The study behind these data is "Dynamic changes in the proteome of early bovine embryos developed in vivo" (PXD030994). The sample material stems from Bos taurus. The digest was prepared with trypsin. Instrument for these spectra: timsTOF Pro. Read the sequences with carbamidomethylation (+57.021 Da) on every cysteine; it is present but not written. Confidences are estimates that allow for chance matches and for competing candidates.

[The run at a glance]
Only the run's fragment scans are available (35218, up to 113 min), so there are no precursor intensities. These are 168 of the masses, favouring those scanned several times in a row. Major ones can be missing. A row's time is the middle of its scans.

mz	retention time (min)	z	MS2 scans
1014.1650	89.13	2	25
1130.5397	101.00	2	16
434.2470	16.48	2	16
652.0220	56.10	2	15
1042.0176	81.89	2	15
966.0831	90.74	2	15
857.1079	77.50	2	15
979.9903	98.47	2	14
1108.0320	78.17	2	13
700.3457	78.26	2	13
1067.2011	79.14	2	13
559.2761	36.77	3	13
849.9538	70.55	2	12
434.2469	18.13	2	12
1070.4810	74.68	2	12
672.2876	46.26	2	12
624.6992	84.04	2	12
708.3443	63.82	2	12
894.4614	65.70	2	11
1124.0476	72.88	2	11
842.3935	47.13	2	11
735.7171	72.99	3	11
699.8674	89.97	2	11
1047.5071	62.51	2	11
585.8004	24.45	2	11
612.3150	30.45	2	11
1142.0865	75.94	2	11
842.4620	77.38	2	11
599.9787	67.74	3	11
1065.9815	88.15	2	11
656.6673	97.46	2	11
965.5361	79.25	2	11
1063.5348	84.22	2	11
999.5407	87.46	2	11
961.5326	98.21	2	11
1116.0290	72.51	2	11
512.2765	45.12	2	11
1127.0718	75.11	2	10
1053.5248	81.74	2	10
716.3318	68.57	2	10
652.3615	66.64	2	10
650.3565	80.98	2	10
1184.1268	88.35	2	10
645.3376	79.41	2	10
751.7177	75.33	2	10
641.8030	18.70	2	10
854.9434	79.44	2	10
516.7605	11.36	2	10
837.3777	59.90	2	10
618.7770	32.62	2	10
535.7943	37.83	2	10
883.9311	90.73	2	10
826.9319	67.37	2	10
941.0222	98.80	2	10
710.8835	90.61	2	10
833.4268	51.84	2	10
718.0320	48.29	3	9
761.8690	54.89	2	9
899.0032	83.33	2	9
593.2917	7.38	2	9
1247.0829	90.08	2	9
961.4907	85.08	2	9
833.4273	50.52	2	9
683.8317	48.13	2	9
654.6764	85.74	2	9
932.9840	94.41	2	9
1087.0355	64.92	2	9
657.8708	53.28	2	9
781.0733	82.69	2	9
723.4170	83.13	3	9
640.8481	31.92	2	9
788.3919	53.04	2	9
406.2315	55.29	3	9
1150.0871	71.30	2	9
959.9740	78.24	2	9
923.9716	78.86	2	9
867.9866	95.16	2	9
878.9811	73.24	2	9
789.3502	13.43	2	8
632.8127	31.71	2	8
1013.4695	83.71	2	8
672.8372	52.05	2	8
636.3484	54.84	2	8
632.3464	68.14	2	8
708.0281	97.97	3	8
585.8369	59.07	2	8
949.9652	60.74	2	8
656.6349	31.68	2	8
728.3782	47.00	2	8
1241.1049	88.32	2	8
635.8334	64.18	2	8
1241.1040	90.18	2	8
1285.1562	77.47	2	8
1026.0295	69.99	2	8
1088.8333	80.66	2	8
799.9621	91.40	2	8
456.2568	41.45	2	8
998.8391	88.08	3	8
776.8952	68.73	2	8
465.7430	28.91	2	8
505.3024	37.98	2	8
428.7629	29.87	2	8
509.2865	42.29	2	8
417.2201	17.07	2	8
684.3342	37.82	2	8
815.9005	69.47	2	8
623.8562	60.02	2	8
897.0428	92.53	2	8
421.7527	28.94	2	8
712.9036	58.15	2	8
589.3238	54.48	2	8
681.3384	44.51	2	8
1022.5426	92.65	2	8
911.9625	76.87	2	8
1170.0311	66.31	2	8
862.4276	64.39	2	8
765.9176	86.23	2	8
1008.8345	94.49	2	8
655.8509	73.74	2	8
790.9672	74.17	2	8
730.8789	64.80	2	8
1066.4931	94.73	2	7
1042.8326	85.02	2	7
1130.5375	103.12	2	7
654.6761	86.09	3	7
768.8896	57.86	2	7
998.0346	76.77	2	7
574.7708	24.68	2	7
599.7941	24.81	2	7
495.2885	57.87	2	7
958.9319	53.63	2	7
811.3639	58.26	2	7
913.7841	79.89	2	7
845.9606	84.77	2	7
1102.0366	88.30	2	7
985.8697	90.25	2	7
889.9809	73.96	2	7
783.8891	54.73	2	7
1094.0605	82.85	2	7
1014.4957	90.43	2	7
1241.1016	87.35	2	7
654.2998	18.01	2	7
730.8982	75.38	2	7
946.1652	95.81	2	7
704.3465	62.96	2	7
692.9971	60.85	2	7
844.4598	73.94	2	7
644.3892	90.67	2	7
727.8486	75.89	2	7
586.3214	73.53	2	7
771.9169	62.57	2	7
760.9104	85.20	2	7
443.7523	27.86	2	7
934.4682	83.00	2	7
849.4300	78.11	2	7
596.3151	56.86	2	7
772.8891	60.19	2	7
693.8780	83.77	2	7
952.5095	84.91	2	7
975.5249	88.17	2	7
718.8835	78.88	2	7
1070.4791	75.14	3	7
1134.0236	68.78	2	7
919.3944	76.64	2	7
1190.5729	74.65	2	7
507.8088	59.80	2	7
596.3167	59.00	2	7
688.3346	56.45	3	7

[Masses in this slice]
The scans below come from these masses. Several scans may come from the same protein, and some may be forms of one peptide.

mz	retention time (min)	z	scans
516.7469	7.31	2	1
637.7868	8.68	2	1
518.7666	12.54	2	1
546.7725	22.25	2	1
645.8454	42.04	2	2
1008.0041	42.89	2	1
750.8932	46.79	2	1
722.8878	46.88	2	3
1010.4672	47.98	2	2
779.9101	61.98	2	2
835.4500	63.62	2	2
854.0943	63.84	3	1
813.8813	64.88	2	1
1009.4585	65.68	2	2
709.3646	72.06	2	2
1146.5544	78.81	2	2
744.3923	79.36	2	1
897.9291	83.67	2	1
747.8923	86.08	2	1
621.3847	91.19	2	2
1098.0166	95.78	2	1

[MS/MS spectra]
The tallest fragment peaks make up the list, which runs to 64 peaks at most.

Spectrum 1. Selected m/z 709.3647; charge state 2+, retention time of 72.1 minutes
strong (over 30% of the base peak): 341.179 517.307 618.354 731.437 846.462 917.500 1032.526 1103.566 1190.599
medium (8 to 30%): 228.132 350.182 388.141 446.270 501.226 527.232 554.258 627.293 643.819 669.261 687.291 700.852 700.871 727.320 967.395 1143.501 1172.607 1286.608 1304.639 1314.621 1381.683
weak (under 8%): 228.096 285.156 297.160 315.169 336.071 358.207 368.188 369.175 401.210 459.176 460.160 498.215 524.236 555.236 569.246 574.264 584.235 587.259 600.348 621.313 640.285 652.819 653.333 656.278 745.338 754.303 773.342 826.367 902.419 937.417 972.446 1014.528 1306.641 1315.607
Ranking:
1. LNSADADLTAWIK (99%)
Assignments:
b_2 228.132
b_3 315.169
b_4-H2O 368.188
b_4-NH3 369.175
internal-NSAD 388.141
y_3 446.270
b_5 501.226
y_4 517.307
b_6-H2O 554.258
b_6-NH3 555.236
y_5-H2O 600.348
y_5 618.354
y_12-H2O^2 643.819
y_12^2 652.819
b_7 687.291
prec-NH3^2 700.852
y_6 731.437
y_7 846.462
y_8 917.500
b_10 972.446
y_9-H2O 1014.528
y_9 1032.526
y_10 1103.566
y_11 1190.599
y_12-H2O 1286.608
y_12 1304.639

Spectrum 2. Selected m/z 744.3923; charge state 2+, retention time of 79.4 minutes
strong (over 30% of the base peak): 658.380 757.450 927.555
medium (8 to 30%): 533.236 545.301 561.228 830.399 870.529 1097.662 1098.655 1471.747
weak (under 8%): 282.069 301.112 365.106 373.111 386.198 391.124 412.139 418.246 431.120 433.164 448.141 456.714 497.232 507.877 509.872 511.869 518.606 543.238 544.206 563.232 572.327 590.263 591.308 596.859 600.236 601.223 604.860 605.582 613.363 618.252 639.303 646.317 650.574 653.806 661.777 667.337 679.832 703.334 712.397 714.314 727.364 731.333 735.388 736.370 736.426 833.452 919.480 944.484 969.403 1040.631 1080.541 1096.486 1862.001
Ranking:
1. M[Oxidation]DQGIGLVLQELR (99%)
Assignments:
internal-DQG 301.112
b_3-H2O 373.111
b_3 391.124
b_4-NH3 431.120
b_4 448.141
b_5-CH4SO 497.232
a_5 533.236
b_5-NH3 544.206
y_4 545.301
b_5 561.228
b_6-H2O 600.236
b_6-NH3 601.223
y_11^2 613.363
b_6 618.252
y_5 658.380
b_7-CH4SO 667.337
a_7 703.334
prec-CH4SO^2 712.397
b_7-NH3 714.314
b_7 731.333
prec-H2O^2 735.388
y_6 757.450
b_8 830.399
y_7 870.529
y_8 927.555
y_9 1040.631
y_10 1097.662

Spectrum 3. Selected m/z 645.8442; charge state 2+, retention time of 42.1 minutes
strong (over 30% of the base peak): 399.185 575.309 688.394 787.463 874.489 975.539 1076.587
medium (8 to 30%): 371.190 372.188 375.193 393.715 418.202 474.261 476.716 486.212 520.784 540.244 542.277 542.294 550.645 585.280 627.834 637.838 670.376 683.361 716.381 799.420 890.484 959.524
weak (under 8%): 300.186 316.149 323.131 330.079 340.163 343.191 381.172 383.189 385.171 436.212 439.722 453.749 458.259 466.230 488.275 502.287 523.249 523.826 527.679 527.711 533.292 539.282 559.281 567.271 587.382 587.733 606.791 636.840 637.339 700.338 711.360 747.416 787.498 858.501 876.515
Ranking:
1. DVTTSVLTVNNK (99%)
Assignments:
b_3 316.149
y_3 375.193
b_4-H2O 399.185
y_4 474.261
b_5-H2O 486.212
y_9^2 488.275
y_5 575.309
b_6-H2O 585.280
prec-H2O^2 636.840
prec-NH3^2 637.339
y_6-H2O 670.376
y_6 688.394
b_7 716.381
y_7 787.463
b_8-H2O 799.420
y_8 874.489
y_9 975.539
y_10 1076.587

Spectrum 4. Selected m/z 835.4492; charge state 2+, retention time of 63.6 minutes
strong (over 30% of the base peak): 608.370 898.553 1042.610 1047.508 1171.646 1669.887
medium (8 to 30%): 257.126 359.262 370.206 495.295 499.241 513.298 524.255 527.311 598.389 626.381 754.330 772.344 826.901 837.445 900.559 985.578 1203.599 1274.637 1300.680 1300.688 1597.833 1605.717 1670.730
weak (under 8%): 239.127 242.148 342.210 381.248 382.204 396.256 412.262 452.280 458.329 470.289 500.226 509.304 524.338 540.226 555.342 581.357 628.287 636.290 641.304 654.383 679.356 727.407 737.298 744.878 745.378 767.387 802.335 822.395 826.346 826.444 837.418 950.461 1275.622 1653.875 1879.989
Ranking:
1. AQGLEEGSPETLVLVK (99%)
Assignments:
b_3 257.126
a_4 342.210
y_3 359.262
b_4 370.206
y_4 458.329
b_5 499.241
y_10-NH3^2 513.298
b_6 628.287
b_8-H2O 754.330
b_8 772.344
prec-H2O^2 826.444
y_8 898.553
y_9 985.578
y_10 1042.610
y_11 1171.646
y_12 1300.688
prec 1669.887

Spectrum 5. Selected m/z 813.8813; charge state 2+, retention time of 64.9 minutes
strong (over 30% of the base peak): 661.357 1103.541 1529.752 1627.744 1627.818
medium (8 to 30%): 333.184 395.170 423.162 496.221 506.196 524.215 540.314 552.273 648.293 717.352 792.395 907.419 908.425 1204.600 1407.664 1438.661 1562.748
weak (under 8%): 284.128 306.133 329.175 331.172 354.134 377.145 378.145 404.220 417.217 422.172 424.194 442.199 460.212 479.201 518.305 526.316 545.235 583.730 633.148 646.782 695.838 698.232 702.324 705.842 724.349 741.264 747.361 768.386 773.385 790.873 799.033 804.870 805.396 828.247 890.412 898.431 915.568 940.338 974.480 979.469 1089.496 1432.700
Ranking:
1. AM[Oxidation]GFTPVDMGSLASAR (90%)
Assignments:
y_3 333.184
a_4 395.170
y_4 404.220
b_4 423.162
b_5-CH4SO 460.212
a_5 496.221
b_5-H2O 506.196
b_5 524.215
y_11^2 552.273
y_7 661.357
y_14-H2O^2 695.838
b_7-H2O 702.324
y_8 792.395
prec-H2O^2 804.870
y_9 907.419
y_9+i 908.425
y_11 1103.541
y_12 1204.600

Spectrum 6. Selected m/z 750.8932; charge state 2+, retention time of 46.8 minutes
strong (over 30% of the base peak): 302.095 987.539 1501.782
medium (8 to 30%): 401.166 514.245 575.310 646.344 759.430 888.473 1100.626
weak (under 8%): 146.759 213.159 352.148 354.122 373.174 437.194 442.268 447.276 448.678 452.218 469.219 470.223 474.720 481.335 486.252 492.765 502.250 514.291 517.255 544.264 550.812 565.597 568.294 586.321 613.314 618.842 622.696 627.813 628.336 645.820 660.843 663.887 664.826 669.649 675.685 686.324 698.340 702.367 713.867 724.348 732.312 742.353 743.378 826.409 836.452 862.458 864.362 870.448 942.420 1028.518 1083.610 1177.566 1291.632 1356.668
Ranking:
1. GDEVLVELAENGKK (99%)
Assignments:
internal-VL 213.159
b_3 302.095
b_4 401.166
a_5 486.252
b_5 514.245
y_10^2 550.812
y_5 575.310
b_6 613.314
y_6-H2O 628.336
y_6 646.344
y_13-NH3^2 713.867
b_7-H2O 724.348
b_7 742.353
y_7 759.430
y_8-H2O 870.448
y_8 888.473
y_9 987.539
y_10-NH3 1083.610
y_10 1100.626

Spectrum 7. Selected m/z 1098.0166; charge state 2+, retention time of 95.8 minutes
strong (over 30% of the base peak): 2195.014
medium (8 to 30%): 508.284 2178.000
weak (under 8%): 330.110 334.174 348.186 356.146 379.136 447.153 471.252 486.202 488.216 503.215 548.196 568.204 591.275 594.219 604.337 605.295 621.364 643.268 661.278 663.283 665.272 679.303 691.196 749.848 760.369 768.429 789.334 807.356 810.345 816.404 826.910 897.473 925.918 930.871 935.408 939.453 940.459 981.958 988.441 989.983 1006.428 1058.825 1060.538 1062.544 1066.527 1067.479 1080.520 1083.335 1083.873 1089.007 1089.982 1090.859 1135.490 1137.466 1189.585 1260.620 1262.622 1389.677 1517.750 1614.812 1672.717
Ranking:
1. ESTM[Oxidation]TLQQAEYEFLSFVR (99%)
Assignments:
internal-SFV 334.174
b_4-H2O 447.153
internal-TLQQ 471.252
y_4 508.284
b_5-H2O 548.196
y_5-NH3 604.337
y_5 621.364
b_6-H2O 661.278
b_6 679.303
y_6 768.429
b_7-H2O 789.334
b_7 807.356
y_7 897.473
b_8 935.408
y_15^2 939.453
b_9-H2O 988.441
y_16^2 989.983
b_9 1006.428
y_8 1060.538
prec-H2O^2 1089.007
b_10 1135.490
y_9 1189.585
y_10 1260.620
prec 2195.014

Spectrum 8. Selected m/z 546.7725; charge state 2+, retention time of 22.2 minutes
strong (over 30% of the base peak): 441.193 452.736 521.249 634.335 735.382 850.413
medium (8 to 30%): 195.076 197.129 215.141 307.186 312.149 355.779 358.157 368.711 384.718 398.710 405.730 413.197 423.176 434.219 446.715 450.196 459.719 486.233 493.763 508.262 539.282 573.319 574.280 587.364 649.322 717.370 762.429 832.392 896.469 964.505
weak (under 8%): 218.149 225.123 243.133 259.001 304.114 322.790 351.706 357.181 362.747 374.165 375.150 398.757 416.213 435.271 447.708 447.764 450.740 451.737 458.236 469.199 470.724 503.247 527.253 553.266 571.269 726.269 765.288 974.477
Ranking:
1. ELDTLSSEAK (99%)
Assignments:
a_2 215.141
y_2 218.149
b_2-H2O 225.123
b_2 243.133
internal-SSE 304.114
b_3 358.157
internal-SSEA 375.150
y_4-H2O 416.213
y_4 434.219
b_4-H2O 441.193
y_5-H2O 503.247
y_5 521.249
y_6 634.335
y_7-H2O 717.370
y_7 735.382
y_8-H2O 832.392
y_8 850.413

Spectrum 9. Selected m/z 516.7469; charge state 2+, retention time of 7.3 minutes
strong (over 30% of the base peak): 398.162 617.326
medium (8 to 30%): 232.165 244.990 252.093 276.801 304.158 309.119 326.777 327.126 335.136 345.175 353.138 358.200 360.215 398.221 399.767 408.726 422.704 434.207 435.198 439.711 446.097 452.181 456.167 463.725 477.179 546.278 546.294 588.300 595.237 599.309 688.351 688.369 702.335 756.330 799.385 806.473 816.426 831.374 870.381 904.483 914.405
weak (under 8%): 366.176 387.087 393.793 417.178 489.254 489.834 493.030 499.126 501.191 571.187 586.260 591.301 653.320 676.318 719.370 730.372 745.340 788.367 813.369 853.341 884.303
Ranking:
1. ESQAALEER (99%)
Assignments:
y_2 304.158
b_3-H2O 327.126
b_4-H2O 398.162
y_4 546.294
y_5-H2O 599.309
y_5 617.326
y_6 688.369
y_7-NH3 799.385
y_7 816.426

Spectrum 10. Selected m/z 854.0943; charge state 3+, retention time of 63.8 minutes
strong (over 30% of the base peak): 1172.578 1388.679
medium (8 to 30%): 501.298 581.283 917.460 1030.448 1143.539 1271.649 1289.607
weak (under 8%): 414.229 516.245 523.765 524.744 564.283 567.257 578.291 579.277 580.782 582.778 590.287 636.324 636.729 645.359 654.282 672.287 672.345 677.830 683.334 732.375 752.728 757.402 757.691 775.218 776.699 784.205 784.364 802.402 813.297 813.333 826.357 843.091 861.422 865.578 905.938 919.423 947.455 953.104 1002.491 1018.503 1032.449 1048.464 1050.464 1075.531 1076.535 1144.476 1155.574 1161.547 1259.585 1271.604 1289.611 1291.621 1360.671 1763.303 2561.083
Ranking:
1. AHM[Oxidation]VTLDYTLQVPGTGQSGSPGLSK (90%)
Assignments:
y_5 501.298
b_9^2 524.744
y_13-NH3^2 578.291
b_10^2 581.283
y_14^2 636.324
y_7 645.359
y_8 732.375
b_7 784.364
b_17-H2O^2 905.938
y_10 917.460
y_11 1018.503
b_9-H2O 1030.448
b_9 1048.464
y_12 1075.531
b_10-H2O 1143.539
y_13-NH3 1155.574
b_10 1161.547
y_13 1172.578
b_11-H2O 1271.604
y_14 1271.649
b_11 1289.611
b_12 1388.679

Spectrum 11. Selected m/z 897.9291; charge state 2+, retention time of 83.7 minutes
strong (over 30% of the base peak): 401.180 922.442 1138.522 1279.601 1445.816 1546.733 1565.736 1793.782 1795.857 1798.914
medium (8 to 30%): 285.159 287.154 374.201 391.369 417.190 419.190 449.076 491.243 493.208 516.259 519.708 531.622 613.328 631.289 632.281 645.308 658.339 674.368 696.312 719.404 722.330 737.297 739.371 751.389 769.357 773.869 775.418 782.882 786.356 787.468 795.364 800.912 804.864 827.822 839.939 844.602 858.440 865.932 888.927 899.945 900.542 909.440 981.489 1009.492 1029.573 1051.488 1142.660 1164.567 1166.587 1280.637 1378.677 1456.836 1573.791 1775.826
Ranking:
1. MVWVDLEM[Oxidation]TGLDIEK (99%)
Assignments:
internal-WVD 401.180
b_3 417.190
internal-M[Oxidation]TGL 419.190
b_4 516.259
b_5 631.289
y_6 674.368
y_13-H2O^2 773.869
y_7 775.418
y_13^2 782.882
prec-CH4SO^2 865.932
prec-H2O^2 888.927
y_8 922.442
y_9 1051.488
y_10 1164.567
y_11 1279.601
y_12 1378.677
y_13-H2O 1546.733

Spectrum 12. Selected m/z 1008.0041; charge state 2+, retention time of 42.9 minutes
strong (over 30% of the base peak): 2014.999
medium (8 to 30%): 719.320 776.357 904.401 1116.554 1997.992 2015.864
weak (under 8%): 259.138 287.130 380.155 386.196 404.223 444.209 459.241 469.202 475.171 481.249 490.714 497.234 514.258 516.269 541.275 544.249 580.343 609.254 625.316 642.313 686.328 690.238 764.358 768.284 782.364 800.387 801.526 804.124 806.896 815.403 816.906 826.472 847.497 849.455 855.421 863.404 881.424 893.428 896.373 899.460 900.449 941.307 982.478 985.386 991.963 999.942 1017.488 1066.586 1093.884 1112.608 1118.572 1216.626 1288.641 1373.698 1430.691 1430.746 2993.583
Ranking:
1. NTAVQAGSAVVLQGGEETQR (99%)
Assignments:
a_3 259.138
b_3 287.130
b_4 386.196
y_3 404.223
b_5-NH3 497.234
b_5 514.258
b_7 642.313
y_6 719.320
y_7 776.357
b_9-H2O 782.364
b_9 800.387
y_16-NH3^2 806.896
y_16^2 815.403
b_10-H2O 881.424
b_10 899.460
y_18^2 900.449
y_8 904.401
y_9 1017.488
y_10 1116.554
y_13 1373.698
y_14 1430.746
prec 2014.999

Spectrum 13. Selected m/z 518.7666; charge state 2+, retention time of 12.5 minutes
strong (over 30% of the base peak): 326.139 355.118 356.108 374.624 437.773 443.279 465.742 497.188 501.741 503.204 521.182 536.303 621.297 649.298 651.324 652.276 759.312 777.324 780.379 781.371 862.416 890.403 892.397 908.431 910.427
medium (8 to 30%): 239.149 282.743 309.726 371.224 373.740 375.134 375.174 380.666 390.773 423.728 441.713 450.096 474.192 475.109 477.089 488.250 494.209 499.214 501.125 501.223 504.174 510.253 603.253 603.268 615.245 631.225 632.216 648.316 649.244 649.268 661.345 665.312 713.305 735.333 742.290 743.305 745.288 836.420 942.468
Ranking:
1. KQEDFELK (98%)
Assignments:
b_2-H2O 239.149
y_3-H2O 371.224
b_6-NH3^2 380.666
b_4 501.223
prec-NH3^2 510.253
y_4 536.303
y_5 651.324
b_6-H2O 759.312
b_6 777.324
y_6 780.379
b_7 890.403
y_7 908.431

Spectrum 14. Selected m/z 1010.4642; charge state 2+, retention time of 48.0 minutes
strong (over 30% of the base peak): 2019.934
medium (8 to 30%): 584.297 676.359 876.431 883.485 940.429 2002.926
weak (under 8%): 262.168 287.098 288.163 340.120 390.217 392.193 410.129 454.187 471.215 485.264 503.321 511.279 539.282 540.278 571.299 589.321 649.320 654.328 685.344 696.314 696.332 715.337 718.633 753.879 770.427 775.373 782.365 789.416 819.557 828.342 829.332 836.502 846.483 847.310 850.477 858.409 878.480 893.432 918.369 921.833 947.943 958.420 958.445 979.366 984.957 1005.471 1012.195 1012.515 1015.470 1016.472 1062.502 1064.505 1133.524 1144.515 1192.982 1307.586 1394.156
Ranking:
1. AGNDLIESSAGEEASSLQNK (90%)
Assignments:
internal-GND 287.098
b_4-H2O 340.120
b_5-NH3 454.187
b_5 471.215
y_4-NH3 485.264
b_6 584.297
y_5 589.321
y_6 676.359
b_7-NH3 696.314
y_15^2 775.373
b_8-H2O 782.365
y_8-H2O 858.409
y_8 876.431
b_10-H2O 940.429
b_10 958.445
y_9 1005.471
b_11 1015.470
b_11+i 1016.472
y_10 1062.502
y_11 1133.524
b_12 1144.515
y_13 1307.586
prec 2019.934

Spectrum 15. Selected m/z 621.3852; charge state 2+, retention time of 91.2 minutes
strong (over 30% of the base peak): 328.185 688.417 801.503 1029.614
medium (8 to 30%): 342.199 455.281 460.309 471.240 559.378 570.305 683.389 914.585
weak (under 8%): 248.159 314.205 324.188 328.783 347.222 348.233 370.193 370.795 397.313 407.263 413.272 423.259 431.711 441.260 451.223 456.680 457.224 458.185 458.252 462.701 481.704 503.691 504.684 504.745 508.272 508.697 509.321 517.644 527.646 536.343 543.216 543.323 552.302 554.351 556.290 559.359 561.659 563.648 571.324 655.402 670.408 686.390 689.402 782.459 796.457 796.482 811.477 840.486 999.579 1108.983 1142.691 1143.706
Ranking:
1. VLDLIEVLVTK (99%)
Assignments:
y_2 248.159
internal-LVT 314.205
b_3 328.185
internal-LDL 342.199
y_3 347.222
internal-VLVT 413.272
b_4-H2O 423.259
internal-LDLI 455.281
y_4 460.309
internal-DLIE 471.240
b_5-H2O 536.343
b_5 554.351
y_5 559.378
a_6 655.402
y_6-H2O 670.408
b_6 683.389
y_6 688.417
b_7 782.459
y_7 801.503
y_8 914.585
y_9 1029.614
y_10 1142.691

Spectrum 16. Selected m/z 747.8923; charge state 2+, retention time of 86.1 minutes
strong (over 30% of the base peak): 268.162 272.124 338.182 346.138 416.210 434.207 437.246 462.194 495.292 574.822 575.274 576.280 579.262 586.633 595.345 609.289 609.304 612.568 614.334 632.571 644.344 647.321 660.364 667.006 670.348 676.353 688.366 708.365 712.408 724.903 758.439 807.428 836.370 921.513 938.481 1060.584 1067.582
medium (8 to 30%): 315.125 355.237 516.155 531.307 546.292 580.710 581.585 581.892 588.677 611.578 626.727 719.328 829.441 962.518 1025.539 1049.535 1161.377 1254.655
Ranking:
1. AGLDAFLVVGDVYR (99%)
Assignments:
internal-VGD 272.124
y_2 338.182
y_3 437.246
b_6 575.274
y_5 609.304
a_7 660.364
b_7-H2O 670.348
b_7 688.366
y_6 708.365
y_7 807.428
y_9 1067.582

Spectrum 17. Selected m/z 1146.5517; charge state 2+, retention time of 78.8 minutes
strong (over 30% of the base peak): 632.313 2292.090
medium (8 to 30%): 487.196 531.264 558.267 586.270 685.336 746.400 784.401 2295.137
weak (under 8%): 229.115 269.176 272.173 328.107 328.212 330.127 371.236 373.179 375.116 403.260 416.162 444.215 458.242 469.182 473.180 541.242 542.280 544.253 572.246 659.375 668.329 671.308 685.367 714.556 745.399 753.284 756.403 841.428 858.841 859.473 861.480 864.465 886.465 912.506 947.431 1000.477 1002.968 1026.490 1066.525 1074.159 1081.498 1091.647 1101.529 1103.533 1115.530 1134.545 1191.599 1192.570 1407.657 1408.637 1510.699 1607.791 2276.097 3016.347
Ranking:
1. IEEDVVVTDTGM[Oxidation]ELLTCVPR (99%)
Assignments:
y_2 272.173
y_3 371.236
b_4-H2O 469.182
b_4 487.196
y_4 531.264
b_5 586.270
y_5 632.313
b_6 685.336
y_6 745.399
b_7 784.401
b_9 1000.477
y_19-NH3^2 1081.498
b_10 1101.529
y_9 1134.545
y_10 1191.599
y_12 1407.657
y_14 1607.791
prec 2292.090

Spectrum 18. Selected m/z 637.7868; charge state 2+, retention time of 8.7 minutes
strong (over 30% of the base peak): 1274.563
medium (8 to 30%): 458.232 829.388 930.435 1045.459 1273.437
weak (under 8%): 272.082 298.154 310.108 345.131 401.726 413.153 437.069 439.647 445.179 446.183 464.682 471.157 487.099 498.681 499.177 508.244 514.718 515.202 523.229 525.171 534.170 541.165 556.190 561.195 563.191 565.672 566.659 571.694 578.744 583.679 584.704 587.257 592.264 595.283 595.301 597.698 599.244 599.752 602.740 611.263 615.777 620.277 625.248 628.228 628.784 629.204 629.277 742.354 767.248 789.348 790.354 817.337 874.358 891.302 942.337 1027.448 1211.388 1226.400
Ranking:
1. TQDTSFHGPER (99%)
Assignments:
b_3 345.131
b_4 446.183
y_4 458.232
y_9-NH3^2 514.718
b_5-H2O 515.202
y_9^2 523.229
y_10-NH3^2 578.744
y_10^2 587.257
y_5 595.283
prec-H2O^2 628.784
prec-NH3^2 629.277
y_6 742.354
a_7 789.348
b_7 817.337
y_7 829.388
b_8 874.358
y_8 930.435
y_9-H2O 1027.448
y_9 1045.459
prec 1274.563

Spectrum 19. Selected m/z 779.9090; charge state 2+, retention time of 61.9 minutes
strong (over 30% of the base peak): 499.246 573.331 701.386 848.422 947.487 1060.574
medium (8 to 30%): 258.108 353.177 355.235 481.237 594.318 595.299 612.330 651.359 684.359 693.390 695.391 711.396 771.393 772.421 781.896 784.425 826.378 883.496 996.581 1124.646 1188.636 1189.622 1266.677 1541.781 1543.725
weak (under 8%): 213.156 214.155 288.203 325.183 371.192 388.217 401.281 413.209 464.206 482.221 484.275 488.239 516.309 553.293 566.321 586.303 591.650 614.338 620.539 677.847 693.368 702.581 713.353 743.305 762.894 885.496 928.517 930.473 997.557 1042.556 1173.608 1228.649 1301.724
Ranking:
1. EQLQLVM[Oxidation]QGDLIR (99%)
Assignments:
internal-LV 213.156
b_2 258.108
y_2 288.203
b_3-H2O 353.177
b_3 371.192
y_3 401.281
b_4-H2O 481.237
b_4-NH3 482.221
b_4 499.246
y_4 516.309
y_5 573.331
y_10-NH3^2 586.303
b_5-H2O 594.318
b_5-NH3 595.299
b_5 612.330
y_11^2 651.359
y_6-NH3 684.359
b_6-H2O 693.390
y_6 701.386
b_6 711.396
prec-NH3^2 771.393
y_7-CH4SO 784.425
y_7 848.422
y_8-CH4SO 883.496
y_8-NH3 930.473
y_8 947.487
y_9-CH4SO 996.581
y_9-H2O 1042.556
y_9 1060.574
y_10 1188.636
y_11 1301.724

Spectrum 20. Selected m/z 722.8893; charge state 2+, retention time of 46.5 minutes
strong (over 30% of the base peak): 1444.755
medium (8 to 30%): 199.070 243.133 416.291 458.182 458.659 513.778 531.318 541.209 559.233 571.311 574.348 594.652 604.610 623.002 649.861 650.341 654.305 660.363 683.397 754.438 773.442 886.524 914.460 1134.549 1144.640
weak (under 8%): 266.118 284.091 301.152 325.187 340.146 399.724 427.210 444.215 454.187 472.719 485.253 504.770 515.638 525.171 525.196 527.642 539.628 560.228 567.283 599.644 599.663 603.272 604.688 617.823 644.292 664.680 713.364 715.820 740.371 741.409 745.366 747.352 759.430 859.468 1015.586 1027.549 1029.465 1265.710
Ranking:
1. EATQELIEDLRK (90%)
Assignments:
y_3 416.291
internal-ELIE 485.253
y_4 531.318
b_5 559.233
y_11-NH3^2 649.861
b_6-H2O 654.305
y_5 660.363
y_6 773.442
y_7 886.524
b_8 914.460
y_8 1015.586
b_9 1029.465
prec 1444.755

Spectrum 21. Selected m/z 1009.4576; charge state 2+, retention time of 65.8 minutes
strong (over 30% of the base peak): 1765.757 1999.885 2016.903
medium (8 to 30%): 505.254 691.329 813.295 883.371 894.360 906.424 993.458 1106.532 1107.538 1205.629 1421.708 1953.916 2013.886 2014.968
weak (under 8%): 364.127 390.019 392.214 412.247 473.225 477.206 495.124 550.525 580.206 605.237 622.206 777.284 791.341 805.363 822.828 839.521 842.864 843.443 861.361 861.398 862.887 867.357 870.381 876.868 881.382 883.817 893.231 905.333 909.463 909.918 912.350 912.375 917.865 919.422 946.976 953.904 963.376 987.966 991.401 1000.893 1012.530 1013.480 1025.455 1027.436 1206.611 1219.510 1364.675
Ranking:
1. SFM[Oxidation]ESGGTVLSTNWSDVGK (90%)
Assignments:
b_3-H2O 364.127
y_5 505.254
b_5-H2O 580.206
y_6 691.329
y_7 805.363
b_8 813.295
b_9-H2O 894.360
y_8 906.424
b_9 912.375
y_9 993.458
b_10 1025.455
y_10 1106.532
y_10+i 1107.538
y_11 1205.629
y_17-H2O 1765.757

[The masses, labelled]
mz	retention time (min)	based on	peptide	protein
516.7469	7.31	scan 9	ESQAALEER	OGA
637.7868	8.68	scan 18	TQDTSFHGPER	MYBBP1A
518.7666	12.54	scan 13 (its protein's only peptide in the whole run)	KQEDFELK	KRI1 (rests on one peptide)
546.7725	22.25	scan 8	ELDTLSSEAK	MYBBP1A
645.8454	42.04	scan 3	DVTTSVLTVNNK	GNMT
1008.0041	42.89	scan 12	NTAVQAGSAVVLQGGEETQR	PEPD
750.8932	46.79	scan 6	GDEVLVELAENGKK	MYH10
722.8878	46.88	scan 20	EATQELIEDLRK	RAB11FIP4
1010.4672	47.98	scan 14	AGNDLIESSAGEEASSLQNK	DST
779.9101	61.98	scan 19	EQLQLVM[Oxidation]QGDLIR	MYBBP1A
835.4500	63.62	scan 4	AQGLEEGSPETLVLVK	PTK7
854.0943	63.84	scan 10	AHM[Oxidation]VTLDYTLQVPGTGQSGSPGLSK	GNMT
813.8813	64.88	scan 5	AM[Oxidation]GFTPVDMGSLASAR	STEAP3
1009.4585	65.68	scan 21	SFM[Oxidation]ESGGTVLSTNWSDVGK	SUGT1
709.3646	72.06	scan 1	LNSADADLTAWIK	SUGT1
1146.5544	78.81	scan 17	IEEDVVVTDTGM[Oxidation]ELLTCVPR	PEPD
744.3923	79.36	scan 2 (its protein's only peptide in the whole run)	M[Oxidation]DQGIGLVLQELR	SGSH (rests on one peptide)
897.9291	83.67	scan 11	MVWVDLEM[Oxidation]TGLDIEK	REXO2
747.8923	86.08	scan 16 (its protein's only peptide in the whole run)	AGLDAFLVVGDVYR	FARS2 (rests on one peptide)
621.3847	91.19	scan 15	VLDLIEVLVTK	MYBBP1A
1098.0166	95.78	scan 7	ESTM[Oxidation]TLQQAEYEFLSFVR	REXO2

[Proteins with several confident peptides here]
- Scans 1 and 21: 2 peptides of Protein SGT1 homolog (SUGT1, Q2KIK0). These scans cover residues 109-121 and 304-322 of its 338 residues.
- Scans 3 and 10: 2 peptides of Glycine N-methyltransferase (GNMT, A0ABI0P0W8). These scans cover residues 221-257 of its 312 residues.
- Scans 7 and 11: 2 peptides of Oligoribonuclease, mitochondrial (REXO2, A2VE52). These scans cover residues 43-57 and 112-129 of its 237 residues.
- Scans 8, 15, 18 and 19: 4 peptides of MYB binding protein 1a (MYBBP1A, E1BKX3). These scans cover residues 323-335, 437-447, 586-595 and 838-848 of its 1353 residues.
- Scans 12 and 17: 2 peptides of Xaa-Pro dipeptidase (PEPD, A0AAA9U062). These scans cover residues 37-56 and 497-516 of its 539 residues.